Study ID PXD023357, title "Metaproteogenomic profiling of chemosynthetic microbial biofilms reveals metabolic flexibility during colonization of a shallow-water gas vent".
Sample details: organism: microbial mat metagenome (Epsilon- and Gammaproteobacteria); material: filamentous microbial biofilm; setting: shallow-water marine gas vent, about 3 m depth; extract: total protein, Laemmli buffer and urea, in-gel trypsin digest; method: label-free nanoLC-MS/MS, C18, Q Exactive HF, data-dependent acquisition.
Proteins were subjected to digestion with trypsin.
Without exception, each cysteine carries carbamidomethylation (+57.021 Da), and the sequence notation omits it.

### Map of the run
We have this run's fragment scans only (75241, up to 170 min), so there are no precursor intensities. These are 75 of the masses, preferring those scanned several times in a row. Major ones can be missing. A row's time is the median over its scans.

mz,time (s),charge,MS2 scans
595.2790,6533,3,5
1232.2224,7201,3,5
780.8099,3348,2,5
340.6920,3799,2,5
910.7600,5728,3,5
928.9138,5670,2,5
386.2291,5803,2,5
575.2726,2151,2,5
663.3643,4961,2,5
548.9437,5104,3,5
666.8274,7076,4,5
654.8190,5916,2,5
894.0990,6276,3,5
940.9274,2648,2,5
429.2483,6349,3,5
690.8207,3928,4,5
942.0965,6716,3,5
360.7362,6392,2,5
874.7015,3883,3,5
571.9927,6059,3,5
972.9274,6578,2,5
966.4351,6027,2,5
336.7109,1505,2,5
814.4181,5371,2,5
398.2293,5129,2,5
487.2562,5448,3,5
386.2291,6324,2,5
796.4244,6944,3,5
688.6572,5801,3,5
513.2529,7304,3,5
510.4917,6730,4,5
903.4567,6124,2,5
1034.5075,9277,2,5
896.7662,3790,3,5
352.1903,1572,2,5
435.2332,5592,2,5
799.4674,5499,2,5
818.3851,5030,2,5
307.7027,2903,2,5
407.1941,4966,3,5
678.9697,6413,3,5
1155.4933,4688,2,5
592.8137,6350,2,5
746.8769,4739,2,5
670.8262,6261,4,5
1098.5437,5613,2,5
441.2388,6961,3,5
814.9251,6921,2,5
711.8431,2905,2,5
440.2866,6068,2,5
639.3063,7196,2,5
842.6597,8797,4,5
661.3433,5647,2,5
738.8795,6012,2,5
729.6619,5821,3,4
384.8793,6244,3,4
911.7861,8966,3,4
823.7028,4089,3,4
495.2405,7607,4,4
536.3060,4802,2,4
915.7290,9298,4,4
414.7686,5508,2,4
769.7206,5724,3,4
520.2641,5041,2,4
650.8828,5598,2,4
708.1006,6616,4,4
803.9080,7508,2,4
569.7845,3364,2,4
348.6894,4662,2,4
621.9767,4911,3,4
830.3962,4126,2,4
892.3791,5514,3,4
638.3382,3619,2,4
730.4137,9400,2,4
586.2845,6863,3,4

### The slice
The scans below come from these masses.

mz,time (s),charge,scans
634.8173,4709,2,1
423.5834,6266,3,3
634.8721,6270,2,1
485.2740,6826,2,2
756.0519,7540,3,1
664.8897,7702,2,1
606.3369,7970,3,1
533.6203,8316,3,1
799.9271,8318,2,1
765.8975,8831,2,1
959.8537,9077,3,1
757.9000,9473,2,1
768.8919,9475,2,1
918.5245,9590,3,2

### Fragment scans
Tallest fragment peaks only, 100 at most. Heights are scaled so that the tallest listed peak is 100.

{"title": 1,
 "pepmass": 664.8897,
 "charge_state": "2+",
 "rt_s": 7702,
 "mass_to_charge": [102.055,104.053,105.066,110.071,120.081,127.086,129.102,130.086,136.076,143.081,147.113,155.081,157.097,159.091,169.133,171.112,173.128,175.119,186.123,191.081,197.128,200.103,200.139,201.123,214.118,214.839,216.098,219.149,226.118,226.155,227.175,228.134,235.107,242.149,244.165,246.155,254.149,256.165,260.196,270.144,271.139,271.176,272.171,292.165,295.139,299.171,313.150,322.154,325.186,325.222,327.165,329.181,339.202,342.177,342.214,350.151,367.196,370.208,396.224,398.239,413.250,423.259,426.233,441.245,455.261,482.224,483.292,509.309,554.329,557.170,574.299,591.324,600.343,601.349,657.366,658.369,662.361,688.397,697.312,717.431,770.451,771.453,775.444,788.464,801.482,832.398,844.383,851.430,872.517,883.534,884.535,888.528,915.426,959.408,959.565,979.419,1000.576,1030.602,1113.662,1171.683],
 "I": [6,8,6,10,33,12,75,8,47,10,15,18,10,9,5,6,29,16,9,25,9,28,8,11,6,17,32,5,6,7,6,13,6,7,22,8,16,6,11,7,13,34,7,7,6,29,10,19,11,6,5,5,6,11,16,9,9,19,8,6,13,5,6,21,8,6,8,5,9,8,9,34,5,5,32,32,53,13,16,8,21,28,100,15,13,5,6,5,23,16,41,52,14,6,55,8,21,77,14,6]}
First choice: AAGVAAIIAPTFAR
Posterior probability: 99%
What each peak is: {"120.081": "imm(F)", "143.081": "b2", "175.119": "y1", "200.103": "b3", "228.134": "int. AGV", "242.149": "int. VAA", "246.155": "y2", "256.165": "int. AAI", "270.144": "int. APT", "271.176": "a4", "299.171": "b4", "342.214": "a5", "370.208": "b5", "413.250": "a6", "441.245": "b6", "554.329": "b7", "574.299": "y5-NH3", "591.324": "y5", "662.361": "y6", "775.444": "y7", "888.528": "y8", "959.565": "y9", "1030.602": "y10"}

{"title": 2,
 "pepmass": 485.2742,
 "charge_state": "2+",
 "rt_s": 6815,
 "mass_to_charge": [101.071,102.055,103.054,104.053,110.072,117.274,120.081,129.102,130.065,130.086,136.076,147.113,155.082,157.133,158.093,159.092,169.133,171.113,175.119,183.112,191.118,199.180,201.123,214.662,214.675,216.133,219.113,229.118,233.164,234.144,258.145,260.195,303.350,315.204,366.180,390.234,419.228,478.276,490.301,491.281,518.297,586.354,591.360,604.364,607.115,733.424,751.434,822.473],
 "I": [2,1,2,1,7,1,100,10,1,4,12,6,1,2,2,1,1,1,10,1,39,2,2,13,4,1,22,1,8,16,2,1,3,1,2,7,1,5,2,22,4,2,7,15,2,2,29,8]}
First choice: FAFLTGVSK
Posterior probability: 99%
What each peak is: {"120.081": "imm(F)", "129.102": "y1-H2O", "130.086": "y1-NH3", "147.113": "y1", "191.118": "a2", "216.133": "y2-H2O", "219.113": "b2", "234.144": "y2", "258.145": "int. TGV", "315.204": "y3-H2O", "366.180": "b3", "390.234": "y4", "419.228": "int. FLTG", "491.281": "y5", "586.354": "y6-H2O", "604.364": "y6", "733.424": "y7-H2O", "751.434": "y7", "822.473": "y8"}

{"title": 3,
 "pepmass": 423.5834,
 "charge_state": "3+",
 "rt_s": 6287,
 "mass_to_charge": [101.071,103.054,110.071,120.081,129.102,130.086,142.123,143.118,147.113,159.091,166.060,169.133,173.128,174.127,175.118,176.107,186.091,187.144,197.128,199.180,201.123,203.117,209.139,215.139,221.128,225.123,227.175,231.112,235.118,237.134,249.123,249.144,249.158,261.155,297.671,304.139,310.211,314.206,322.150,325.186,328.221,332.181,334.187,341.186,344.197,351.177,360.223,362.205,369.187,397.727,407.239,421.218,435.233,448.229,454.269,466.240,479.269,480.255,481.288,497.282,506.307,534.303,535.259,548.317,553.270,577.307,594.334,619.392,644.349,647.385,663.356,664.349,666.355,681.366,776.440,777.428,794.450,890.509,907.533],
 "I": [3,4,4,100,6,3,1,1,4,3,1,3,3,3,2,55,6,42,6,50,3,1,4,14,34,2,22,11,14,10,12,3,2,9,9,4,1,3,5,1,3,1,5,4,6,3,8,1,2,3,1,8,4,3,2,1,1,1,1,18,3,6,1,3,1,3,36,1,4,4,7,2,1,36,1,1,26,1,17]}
First choice: FTILISPHVNK
Posterior probability: 99%
What each peak is: {"110.071": "imm(H)", "120.081": "imm(F)", "129.102": "y1-H2O", "130.086": "y1-NH3", "147.113": "y1", "173.128": "int. IS-CO", "187.144": "int. TI-CO", "197.128": "int. TI-H2O", "199.180": "int. IL-CO", "201.123": "int. IS", "209.139": "int. HV-CO", "215.139": "int. TI", "221.128": "a2", "227.175": "int. IL", "231.112": "b2-H2O", "235.118": "int. PH", "237.134": "int. HV", "249.123": "b2", "249.144": "y4++", "261.155": "y2", "297.671": "y5++", "304.139": "int. SPH-H2O", "310.211": "int. TIL-H2O", "314.206": "int. LIS", "322.150": "int. SPH", "328.221": "int. TIL", "332.181": "y6-H2O++", "334.187": "int. PHV", "341.186": "y6++", "344.197": "b3-H2O", "351.177": "int. HVN", "360.223": "y3", "362.205": "b3", "397.727": "y7++", "421.218": "int. SPHV", "435.233": "int. ISPH", "448.229": "int. PHVN", "454.269": "y8++", "479.269": "y4-H2O", "480.255": "y4-NH3", "497.282": "y4", "577.307": "y5-NH3", "594.334": "y5", "663.356": "y6-H2O", "681.366": "y6", "776.440": "y7-H2O", "777.428": "y7-NH3", "794.450": "y7", "890.509": "y8-NH3", "907.533": "y8"}

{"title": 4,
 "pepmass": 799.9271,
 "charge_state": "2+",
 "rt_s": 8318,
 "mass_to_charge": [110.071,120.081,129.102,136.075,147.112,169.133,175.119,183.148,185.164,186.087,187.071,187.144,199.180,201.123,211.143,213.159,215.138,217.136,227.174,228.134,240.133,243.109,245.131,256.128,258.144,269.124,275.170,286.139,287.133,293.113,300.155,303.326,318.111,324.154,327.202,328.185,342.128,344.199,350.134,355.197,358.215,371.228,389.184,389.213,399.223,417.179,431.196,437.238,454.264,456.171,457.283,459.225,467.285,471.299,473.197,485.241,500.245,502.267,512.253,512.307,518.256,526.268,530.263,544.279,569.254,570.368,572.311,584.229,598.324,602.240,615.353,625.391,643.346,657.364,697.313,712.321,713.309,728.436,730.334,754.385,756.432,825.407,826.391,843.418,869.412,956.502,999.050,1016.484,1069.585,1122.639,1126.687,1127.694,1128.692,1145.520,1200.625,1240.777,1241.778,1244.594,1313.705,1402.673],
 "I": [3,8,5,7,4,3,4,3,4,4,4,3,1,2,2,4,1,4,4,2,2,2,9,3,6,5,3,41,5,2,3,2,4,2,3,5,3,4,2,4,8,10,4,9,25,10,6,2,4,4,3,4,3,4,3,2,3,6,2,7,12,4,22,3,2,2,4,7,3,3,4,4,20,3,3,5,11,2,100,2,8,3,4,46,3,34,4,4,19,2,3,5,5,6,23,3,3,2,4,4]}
First choice: ADVIMILLPDENQK
Posterior probability: 99%
What each peak is: {"129.102": "y1-H2O", "147.112": "y1", "183.148": "int. LP-CO", "185.164": "int. VI-CO", "187.071": "b2", "199.180": "int. IL-CO", "211.143": "int. LP", "213.159": "int. VI", "217.136": "int. IM-CO", "227.174": "int. IL", "243.109": "int. NQ", "245.131": "int. IM", "258.144": "a3", "275.170": "y2", "286.139": "b3", "328.185": "int. DVI", "342.128": "int. PDE", "344.199": "int. VIM", "358.215": "int. IMI", "371.228": "a4", "389.213": "y3", "399.223": "b4", "456.171": "int. PDEN", "457.283": "int. VIMI", "459.225": "int. DVIM", "471.299": "int. IMIL", "500.245": "y4-H2O", "502.267": "a5", "512.253": "b5-H2O", "518.256": "y4", "530.263": "b5", "584.229": "int. PDENQ", "615.353": "a6", "643.346": "b6", "657.364": "y11++", "712.321": "y6-H2O", "713.309": "y6-NH3", "728.436": "a7", "730.334": "y6", "756.432": "b7", "825.407": "y7-H2O", "826.391": "y7-NH3", "843.418": "y7", "956.502": "y8", "1069.585": "y9", "1200.625": "y10", "1313.705": "y11"}

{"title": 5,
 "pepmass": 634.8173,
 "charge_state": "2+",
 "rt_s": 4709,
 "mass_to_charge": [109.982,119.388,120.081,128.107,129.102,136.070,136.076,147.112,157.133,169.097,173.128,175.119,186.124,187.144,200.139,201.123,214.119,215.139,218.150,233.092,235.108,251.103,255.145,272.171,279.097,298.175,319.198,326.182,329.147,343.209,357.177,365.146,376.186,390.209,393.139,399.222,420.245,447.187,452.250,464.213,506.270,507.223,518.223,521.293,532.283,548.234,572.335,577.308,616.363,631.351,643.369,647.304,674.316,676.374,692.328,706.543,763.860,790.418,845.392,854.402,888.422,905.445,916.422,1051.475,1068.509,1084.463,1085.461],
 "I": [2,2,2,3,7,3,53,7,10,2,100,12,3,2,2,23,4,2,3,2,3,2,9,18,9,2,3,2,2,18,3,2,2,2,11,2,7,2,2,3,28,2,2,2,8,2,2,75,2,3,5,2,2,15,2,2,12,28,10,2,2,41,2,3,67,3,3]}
First choice: not identified

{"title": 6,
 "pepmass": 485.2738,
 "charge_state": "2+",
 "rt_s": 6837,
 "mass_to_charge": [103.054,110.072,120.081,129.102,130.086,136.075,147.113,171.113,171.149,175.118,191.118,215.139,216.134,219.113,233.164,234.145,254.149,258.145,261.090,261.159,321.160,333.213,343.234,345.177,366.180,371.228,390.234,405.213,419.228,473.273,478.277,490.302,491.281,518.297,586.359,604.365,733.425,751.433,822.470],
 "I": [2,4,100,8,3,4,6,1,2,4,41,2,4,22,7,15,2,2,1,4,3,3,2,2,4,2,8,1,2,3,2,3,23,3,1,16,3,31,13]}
Same precursor as scan 2 and at about the same time. Recurring here: that scan's b3, y1, y2, y4, y5, y6, y7 and y8.
First choice: FAFLTGVSK
Posterior probability: 99%
What each peak is: {"120.081": "imm(F)", "129.102": "y1-H2O", "130.086": "y1-NH3", "147.113": "y1", "191.118": "a2", "215.139": "int. LT", "216.134": "y2-H2O", "219.113": "b2", "233.164": "int. FL-CO", "234.145": "y2", "258.145": "int. TGV", "261.159": "int. FL", "333.213": "y3", "345.177": "int. TGVS", "366.180": "b3", "371.228": "int. LTGV", "390.234": "y4", "419.228": "int. FLTG", "473.273": "y5-H2O", "491.281": "y5", "586.359": "y6-H2O", "604.365": "y6", "733.425": "y7-H2O", "751.433": "y7", "822.470": "y8"}

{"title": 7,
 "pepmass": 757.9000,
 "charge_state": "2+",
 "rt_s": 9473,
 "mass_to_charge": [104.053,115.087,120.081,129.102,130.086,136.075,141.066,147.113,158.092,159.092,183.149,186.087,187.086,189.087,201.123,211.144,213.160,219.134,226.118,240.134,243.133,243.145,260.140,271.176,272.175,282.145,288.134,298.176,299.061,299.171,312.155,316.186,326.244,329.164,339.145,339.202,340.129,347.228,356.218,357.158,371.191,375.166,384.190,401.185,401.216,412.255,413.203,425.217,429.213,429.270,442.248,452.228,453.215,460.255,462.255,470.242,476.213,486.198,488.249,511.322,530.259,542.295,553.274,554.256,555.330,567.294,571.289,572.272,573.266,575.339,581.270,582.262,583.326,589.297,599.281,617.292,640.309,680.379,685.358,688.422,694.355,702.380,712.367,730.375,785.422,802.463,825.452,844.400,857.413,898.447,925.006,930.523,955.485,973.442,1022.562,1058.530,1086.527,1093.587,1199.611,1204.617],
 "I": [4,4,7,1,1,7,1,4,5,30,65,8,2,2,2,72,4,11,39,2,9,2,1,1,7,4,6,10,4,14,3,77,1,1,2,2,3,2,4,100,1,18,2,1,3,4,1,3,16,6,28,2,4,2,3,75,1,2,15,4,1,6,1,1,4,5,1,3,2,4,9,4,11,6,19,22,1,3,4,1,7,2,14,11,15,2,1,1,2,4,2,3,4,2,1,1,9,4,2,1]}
First choice: STWLEIPQMIPLS
Posterior probability: 99%
What each peak is: {"104.053": "imm(M)", "159.092": "imm(W)", "183.149": "int. IP-CO", "189.087": "b2", "201.123": "y2-H2O", "211.144": "int. IP", "219.134": "y2", "226.118": "int. PQ", "243.133": "int. LE", "260.140": "int. TW-CO", "288.134": "int. TW", "298.176": "y3-H2O", "316.186": "y3", "339.202": "int. IPQ", "356.218": "int. LEI", "357.158": "b3-H2O", "375.166": "b3", "401.216": "int. TWL", "429.213": "int. WLE", "429.270": "y4", "460.255": "a4", "470.242": "b4-H2O", "488.249": "b4", "530.259": "int. TWLE", "542.295": "y5-H2O", "567.294": "int. PQMIP", "589.297": "a5", "599.281": "b5-H2O", "617.292": "b5", "680.379": "int. PQMIPL", "702.380": "a6", "712.367": "b6-H2O", "730.375": "b6", "785.422": "y7", "955.485": "b8", "1058.530": "a9", "1086.527": "b9", "1199.611": "b10"}

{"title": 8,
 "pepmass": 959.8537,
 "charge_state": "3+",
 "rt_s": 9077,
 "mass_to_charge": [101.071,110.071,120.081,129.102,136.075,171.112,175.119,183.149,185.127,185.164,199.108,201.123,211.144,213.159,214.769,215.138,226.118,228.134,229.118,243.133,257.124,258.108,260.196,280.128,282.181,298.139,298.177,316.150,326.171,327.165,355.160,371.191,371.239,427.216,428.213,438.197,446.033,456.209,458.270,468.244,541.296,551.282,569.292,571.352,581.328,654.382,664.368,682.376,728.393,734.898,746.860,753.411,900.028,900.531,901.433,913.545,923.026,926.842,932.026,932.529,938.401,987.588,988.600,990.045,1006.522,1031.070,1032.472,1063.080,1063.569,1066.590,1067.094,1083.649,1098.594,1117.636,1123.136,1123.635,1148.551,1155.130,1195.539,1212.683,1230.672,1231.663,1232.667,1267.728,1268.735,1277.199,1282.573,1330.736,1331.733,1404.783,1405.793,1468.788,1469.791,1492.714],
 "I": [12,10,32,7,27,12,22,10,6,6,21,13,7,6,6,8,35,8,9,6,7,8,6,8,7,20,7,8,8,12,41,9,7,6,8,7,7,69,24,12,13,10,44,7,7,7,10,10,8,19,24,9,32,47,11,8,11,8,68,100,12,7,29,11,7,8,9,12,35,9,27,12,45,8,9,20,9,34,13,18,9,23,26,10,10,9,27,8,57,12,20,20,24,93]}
First choice: TPQEILAFDPALLHTM(ox)GITQLLSPVR
Posterior probability: 99%
What each peak is: {"101.071": "imm(Q)", "110.071": "imm(H)", "120.081": "imm(F)", "171.112": "a2", "175.119": "y1", "199.108": "b2", "282.181": "int. PAL", "298.177": "int. LSP", "327.165": "b3", "355.160": "int. PQE", "371.191": "int. QEI", "371.239": "y3", "428.213": "a4", "438.197": "b4-H2O", "456.209": "b4", "458.270": "y4", "468.244": "int. PQEI", "541.296": "a5", "551.282": "b5-H2O", "569.292": "b5", "571.352": "y5", "581.328": "int. PQEIL", "654.382": "a6", "664.368": "b6-H2O", "682.376": "b6", "734.898": "y13++", "753.411": "b7", "900.028": "y17-CH4SO++", "900.531": "y17-CH4SO++ 13C", "913.545": "y8", "923.026": "y17-H2O++", "932.026": "y17++", "932.529": "y17++ 13C", "1031.070": "y19-CH4SO++", "1063.080": "y19++", "1066.590": "y20-CH4SO++", "1083.649": "y10", "1098.594": "y20++", "1123.136": "y21-CH4SO++", "1123.635": "y21-CH4SO++ 13C", "1155.130": "y21++", "1212.683": "y11-H2O", "1267.728": "y12-CH4SO", "1268.735": "y12-CH4SO 13C", "1331.733": "y12", "1404.783": "y13-CH4SO", "1405.793": "y13-CH4SO 13C", "1468.788": "y13", "1469.791": "y13 13C"}

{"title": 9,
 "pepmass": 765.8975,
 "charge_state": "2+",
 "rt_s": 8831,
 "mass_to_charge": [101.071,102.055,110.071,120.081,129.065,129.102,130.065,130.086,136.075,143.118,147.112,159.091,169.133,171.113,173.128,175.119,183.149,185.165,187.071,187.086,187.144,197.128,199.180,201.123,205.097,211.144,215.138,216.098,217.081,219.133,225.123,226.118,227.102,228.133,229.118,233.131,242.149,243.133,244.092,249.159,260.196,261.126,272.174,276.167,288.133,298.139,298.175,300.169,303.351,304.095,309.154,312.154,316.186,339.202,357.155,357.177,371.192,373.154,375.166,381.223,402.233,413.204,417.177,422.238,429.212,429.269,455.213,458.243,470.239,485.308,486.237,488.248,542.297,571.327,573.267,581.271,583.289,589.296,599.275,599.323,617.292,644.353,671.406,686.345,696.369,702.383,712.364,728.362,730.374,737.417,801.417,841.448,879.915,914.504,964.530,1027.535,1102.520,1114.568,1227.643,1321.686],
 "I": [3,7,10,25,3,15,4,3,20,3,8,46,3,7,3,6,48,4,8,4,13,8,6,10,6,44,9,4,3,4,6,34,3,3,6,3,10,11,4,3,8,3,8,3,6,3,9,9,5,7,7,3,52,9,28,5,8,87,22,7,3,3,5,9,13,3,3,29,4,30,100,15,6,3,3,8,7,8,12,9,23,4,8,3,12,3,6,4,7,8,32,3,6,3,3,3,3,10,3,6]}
Against scan 7, the neutral mass is about 16.00 Da heavier. Shared peaks include scan 7's b3, b4, b5, b6, y2, y3 and y4. Moved by the same mass: scan 7's b9 to 1102.520, y7 to 801.417.
First choice: STWLEIPQM(ox)IPLS
Posterior probability: 99%
What each peak is: {"101.071": "imm(Q)", "102.055": "imm(E)", "159.091": "imm(W)", "201.123": "y2-H2O", "219.133": "y2", "298.175": "y3-H2O", "316.186": "y3", "339.202": "int. IPQ", "357.155": "b3-H2O", "373.154": "int. PQM(ox)", "375.166": "b3", "429.212": "int. WLE", "429.269": "y4", "470.239": "b4-H2O", "486.237": "int. IPQM(ox)", "488.248": "b4", "542.297": "int. WLEI", "583.289": "int. PQM(ox)IP", "589.296": "a5", "599.275": "b5-H2O", "617.292": "b5", "686.345": "y6-H2O", "696.369": "int. PQM(ox)IPL", "702.383": "a6", "712.364": "b6-H2O", "730.374": "b6", "737.417": "y7-CH4SO", "801.417": "y7", "914.504": "y8", "1102.520": "b9"}

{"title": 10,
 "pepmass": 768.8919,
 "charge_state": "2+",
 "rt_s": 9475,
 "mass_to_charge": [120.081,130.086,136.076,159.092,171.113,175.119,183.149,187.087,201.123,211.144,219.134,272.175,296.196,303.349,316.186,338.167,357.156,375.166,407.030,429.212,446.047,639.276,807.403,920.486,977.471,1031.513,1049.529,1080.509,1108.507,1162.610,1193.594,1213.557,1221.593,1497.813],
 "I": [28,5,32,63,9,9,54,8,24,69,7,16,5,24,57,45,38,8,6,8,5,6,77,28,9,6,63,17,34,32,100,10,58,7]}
Against scan 7, the neutral mass is about 21.98 Da heavier. The peaks in common include scan 7's b3, y2 and y3. Moved by the same mass: scan 7's b5 to 639.276, b8 to 977.471, b9 to 1108.507, b10 to 1221.593.
First choice: STWLEIPQMIPLS + a sodium ion in place of a proton (+21.982 Da) (site open)
Posterior probability: 90%
What each peak is: {"159.092": "imm(W)", "183.149": "int. IP-CO", "201.123": "y2-H2O", "211.144": "int. IP", "219.134": "y2", "316.186": "y3", "357.156": "b3-H2O", "375.166": "b3", "639.276": "b5", "977.471": "b8", "1031.513": "y9-H2O", "1049.529": "y9", "1080.509": "a9", "1108.507": "b9", "1162.610": "y10", "1193.594": "a10", "1221.593": "b10"}

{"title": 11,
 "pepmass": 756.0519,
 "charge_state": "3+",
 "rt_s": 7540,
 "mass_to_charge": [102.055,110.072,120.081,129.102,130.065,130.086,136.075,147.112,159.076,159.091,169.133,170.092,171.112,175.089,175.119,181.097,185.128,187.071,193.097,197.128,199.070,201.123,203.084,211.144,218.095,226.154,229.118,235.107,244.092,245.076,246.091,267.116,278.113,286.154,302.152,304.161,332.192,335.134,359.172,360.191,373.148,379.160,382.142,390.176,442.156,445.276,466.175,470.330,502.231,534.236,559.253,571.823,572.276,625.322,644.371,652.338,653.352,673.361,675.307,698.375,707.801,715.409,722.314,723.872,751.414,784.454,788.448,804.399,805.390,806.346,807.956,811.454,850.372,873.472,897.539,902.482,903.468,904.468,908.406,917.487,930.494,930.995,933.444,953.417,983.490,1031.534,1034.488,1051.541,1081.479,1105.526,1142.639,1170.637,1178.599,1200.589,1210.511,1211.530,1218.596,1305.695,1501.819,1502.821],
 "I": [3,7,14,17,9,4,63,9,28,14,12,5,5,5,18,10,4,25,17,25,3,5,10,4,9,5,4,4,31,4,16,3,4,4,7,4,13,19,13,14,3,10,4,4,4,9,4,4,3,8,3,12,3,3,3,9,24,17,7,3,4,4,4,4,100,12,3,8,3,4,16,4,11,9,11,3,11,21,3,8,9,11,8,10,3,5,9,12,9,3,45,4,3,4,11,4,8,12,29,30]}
First choice: DAGYNMIPIYPKEDTILGQK
Posterior probability: 98%
What each peak is: {"102.055": "imm(E)", "129.102": "y1-H2O", "130.086": "y1-NH3", "136.075": "imm(Y)", "147.112": "y1", "159.076": "a2", "187.071": "b2", "244.092": "b3", "332.192": "y3", "335.134": "int. GYN", "359.172": "int. NMI", "445.276": "y4", "466.175": "int. GYNM", "751.414": "y13++", "807.956": "y14++", "873.472": "y15++", "903.468": "y8", "930.494": "y16++", "930.995": "y16++ 13C", "1031.534": "y18-H2O++", "1501.819": "y13", "1502.821": "y13 13C"}

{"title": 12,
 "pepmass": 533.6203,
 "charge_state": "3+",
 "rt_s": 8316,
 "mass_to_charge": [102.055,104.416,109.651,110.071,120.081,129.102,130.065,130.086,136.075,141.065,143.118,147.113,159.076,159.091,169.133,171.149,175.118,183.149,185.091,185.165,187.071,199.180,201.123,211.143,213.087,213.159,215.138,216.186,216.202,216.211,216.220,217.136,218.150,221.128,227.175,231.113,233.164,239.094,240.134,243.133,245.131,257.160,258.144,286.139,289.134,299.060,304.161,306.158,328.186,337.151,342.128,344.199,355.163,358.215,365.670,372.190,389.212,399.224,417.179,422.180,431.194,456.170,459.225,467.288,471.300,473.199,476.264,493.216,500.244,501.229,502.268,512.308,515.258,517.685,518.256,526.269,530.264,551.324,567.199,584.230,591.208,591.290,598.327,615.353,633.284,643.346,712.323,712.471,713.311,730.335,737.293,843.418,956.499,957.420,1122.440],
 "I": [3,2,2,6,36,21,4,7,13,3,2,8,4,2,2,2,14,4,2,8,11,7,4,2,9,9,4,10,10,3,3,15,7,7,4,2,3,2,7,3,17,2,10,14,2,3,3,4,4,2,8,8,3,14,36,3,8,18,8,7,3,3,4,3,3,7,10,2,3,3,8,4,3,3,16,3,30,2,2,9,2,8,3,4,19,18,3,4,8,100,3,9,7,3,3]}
Same neutral mass as scan 4, at another charge and at about the same time. The peaks in common include scan 4's b5, b6, y1, y3, y4, y6, y7 and y8.
First choice: ADVIMILLPDENQK
Posterior probability: 99%
What each peak is: {"102.055": "imm(E)", "129.102": "y1-H2O", "130.086": "y1-NH3", "147.113": "y1", "159.076": "a2", "183.149": "int. LP-CO", "185.091": "int. PD-CO", "185.165": "int. VI-CO", "187.071": "b2", "199.180": "int. IL-CO", "211.143": "int. LP", "213.087": "int. PD", "213.159": "int. VI", "217.136": "int. IM-CO", "227.175": "int. IL", "245.131": "int. IM", "257.160": "y2-H2O", "258.144": "a3", "286.139": "b3", "328.186": "int. DVI", "342.128": "int. PDE", "344.199": "int. VIM", "358.215": "int. IMI", "365.670": "y6++", "372.190": "y3-NH3", "389.212": "y3", "399.224": "b4", "456.170": "int. PDEN", "459.225": "int. DVIM", "471.300": "int. IMIL", "500.244": "y4-H2O", "501.229": "y4-NH3", "502.268": "a5", "518.256": "y4", "530.264": "b5", "584.230": "int. PDENQ", "615.353": "a6", "633.284": "y5", "643.346": "b6", "712.323": "y6-H2O", "713.311": "y6-NH3", "730.335": "y6", "843.418": "y7", "956.499": "y8"}

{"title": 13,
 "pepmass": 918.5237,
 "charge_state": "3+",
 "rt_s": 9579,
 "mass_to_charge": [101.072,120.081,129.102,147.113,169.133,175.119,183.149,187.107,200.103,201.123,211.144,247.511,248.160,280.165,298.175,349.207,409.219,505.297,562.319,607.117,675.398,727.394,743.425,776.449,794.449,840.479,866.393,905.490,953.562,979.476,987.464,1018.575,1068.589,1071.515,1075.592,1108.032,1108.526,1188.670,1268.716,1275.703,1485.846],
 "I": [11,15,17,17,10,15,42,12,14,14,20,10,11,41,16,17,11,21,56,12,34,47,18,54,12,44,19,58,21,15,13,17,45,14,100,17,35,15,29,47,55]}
First choice: GDVKDVLLLDVTPLSLGIETLGGVTTK
Posterior probability: 99%
What each peak is: {"129.102": "y1-H2O", "147.113": "y1", "183.149": "int. PL-CO", "201.123": "int. VT", "211.144": "int. PL", "248.160": "y2", "280.165": "int. VTP-H2O", "298.175": "int. VTP", "349.207": "y3", "505.297": "y5", "562.319": "y6", "675.398": "y7", "727.394": "b7", "743.425": "y15++", "776.449": "y8", "840.479": "b8", "905.490": "y9", "953.562": "b9", "1018.575": "y10", "1068.589": "b10", "1075.592": "y11", "1188.670": "y12", "1268.716": "b12", "1275.703": "y13", "1485.846": "y15"}

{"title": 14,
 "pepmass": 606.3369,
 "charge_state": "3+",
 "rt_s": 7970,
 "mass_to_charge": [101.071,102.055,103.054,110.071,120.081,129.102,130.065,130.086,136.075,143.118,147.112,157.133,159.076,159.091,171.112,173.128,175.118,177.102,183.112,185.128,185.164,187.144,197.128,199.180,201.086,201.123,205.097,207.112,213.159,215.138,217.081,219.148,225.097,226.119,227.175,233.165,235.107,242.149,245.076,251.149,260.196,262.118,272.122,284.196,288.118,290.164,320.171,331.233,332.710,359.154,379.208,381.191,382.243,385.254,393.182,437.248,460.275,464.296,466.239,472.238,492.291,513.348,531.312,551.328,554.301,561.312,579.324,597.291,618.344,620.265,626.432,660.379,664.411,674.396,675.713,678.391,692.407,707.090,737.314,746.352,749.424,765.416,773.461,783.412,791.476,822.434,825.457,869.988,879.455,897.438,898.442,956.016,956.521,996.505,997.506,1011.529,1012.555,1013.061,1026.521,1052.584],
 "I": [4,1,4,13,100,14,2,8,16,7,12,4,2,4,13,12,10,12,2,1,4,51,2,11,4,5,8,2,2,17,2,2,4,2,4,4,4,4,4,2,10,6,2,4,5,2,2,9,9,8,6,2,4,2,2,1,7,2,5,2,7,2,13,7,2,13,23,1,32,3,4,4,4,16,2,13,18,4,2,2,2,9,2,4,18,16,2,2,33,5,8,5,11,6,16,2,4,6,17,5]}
First choice: IGAIHSIVFGGFSAEALK
Posterior probability: 98%
What each peak is: {"102.055": "imm(E)", "110.071": "imm(H)", "120.081": "imm(F)", "129.102": "y1-H2O", "130.086": "y1-NH3", "143.118": "a2", "147.112": "y1", "157.133": "int. AI-CO", "159.076": "int. SA", "171.112": "b2", "173.128": "int. SI-CO", "177.102": "int. FG-CO", "183.112": "int. SI-H2O", "185.128": "int. AI", "185.164": "int. IV-CO", "201.086": "int. AE", "201.123": "int. SI", "205.097": "int. FG", "207.112": "int. FS-CO", "213.159": "int. IV", "225.097": "int. HS", "235.107": "int. FS", "242.149": "b3", "251.149": "int. IH", "260.196": "y2", "262.118": "int. FGG", "272.122": "int. AEA", "288.118": "int. SAE", "290.164": "b6++", "331.233": "y3", "359.154": "int. SAEA", "379.208": "int. GAIH", "437.248": "int. HSIV", "460.275": "y4", "464.296": "a5", "492.291": "b5", "531.312": "y5", "551.328": "a6", "561.312": "b6-H2O", "579.324": "b6", "618.344": "y6", "664.411": "a7", "674.396": "b7-H2O", "692.407": "b7", "765.416": "y7", "773.461": "b8-H2O", "791.476": "b8", "822.434": "y8", "879.455": "y9", "1026.521": "y10", "1052.584": "b11"}

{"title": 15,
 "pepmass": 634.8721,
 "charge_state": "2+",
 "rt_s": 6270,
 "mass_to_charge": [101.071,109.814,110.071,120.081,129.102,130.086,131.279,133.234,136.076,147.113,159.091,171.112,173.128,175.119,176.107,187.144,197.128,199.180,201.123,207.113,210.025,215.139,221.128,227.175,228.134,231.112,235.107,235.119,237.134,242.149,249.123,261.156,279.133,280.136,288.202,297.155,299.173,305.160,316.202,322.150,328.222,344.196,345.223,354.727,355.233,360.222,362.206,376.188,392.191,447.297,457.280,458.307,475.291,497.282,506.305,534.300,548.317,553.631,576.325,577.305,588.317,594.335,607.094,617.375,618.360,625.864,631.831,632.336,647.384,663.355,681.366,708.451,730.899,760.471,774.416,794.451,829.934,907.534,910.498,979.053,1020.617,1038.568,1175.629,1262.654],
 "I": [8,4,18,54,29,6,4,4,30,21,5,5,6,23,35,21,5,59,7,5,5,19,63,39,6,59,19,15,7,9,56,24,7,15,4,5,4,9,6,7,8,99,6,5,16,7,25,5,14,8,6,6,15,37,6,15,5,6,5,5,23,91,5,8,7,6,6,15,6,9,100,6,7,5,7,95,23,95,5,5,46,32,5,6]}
The same neutral mass as scan 3, in a different charge state and at about the same time. Shared peaks include scan 3's y1, y2, y3, y4, y5, y6, y7 and y8.
First choice: FTILISPHVNK
Posterior probability: 99%
What each peak is: {"110.071": "imm(H)", "120.081": "imm(F)", "129.102": "y1-H2O", "130.086": "y1-NH3", "147.113": "y1", "173.128": "int. IS-CO", "187.144": "int. TI-CO", "197.128": "int. TI-H2O", "201.123": "int. IS", "215.139": "int. TI", "221.128": "a2", "231.112": "b2-H2O", "235.119": "int. PH", "237.134": "int. HV", "249.123": "b2", "261.156": "y2", "322.150": "int. SPH", "328.222": "int. TIL", "344.196": "b3-H2O", "360.222": "y3", "362.206": "b3", "447.297": "a4", "457.280": "b4-H2O", "475.291": "b4", "497.282": "y4", "577.305": "y5-NH3", "594.335": "y5", "625.864": "precursor-H2O++", "663.355": "y6-H2O", "681.366": "y6", "794.451": "y7", "907.534": "y8", "1020.617": "y9"}
Further peaks fit a co-eluting peptide: LLQSVVSHGASDLHLVAR (3+), giving y1 175.119, b2 227.175, y3 345.223, b3 355.233, y4 458.307, y6 708.451, y10 1038.568, y11 1175.629, y12 1262.654

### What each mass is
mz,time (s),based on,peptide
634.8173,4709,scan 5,unknown
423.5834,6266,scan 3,FTILISPHVNK
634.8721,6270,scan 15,FTILISPHVNK
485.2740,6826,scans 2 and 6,FAFLTGVSK
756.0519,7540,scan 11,DAGYNMIPIYPKEDTILGQK
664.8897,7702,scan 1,AAGVAAIIAPTFAR
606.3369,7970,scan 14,IGAIHSIVFGGFSAEALK
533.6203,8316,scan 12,ADVIMILLPDENQK
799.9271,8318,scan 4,ADVIMILLPDENQK
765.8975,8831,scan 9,STWLEIPQM(ox)IPLS
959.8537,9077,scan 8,TPQEILAFDPALLHTM(ox)GITQLLSPVR
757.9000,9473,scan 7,STWLEIPQMIPLS
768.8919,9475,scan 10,STWLEIPQMIPLS with a sodium ion in place of a proton (+21.982 Da); the site is not settled
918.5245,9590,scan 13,GDVKDVLLLDVTPLSLGIETLGGVTTK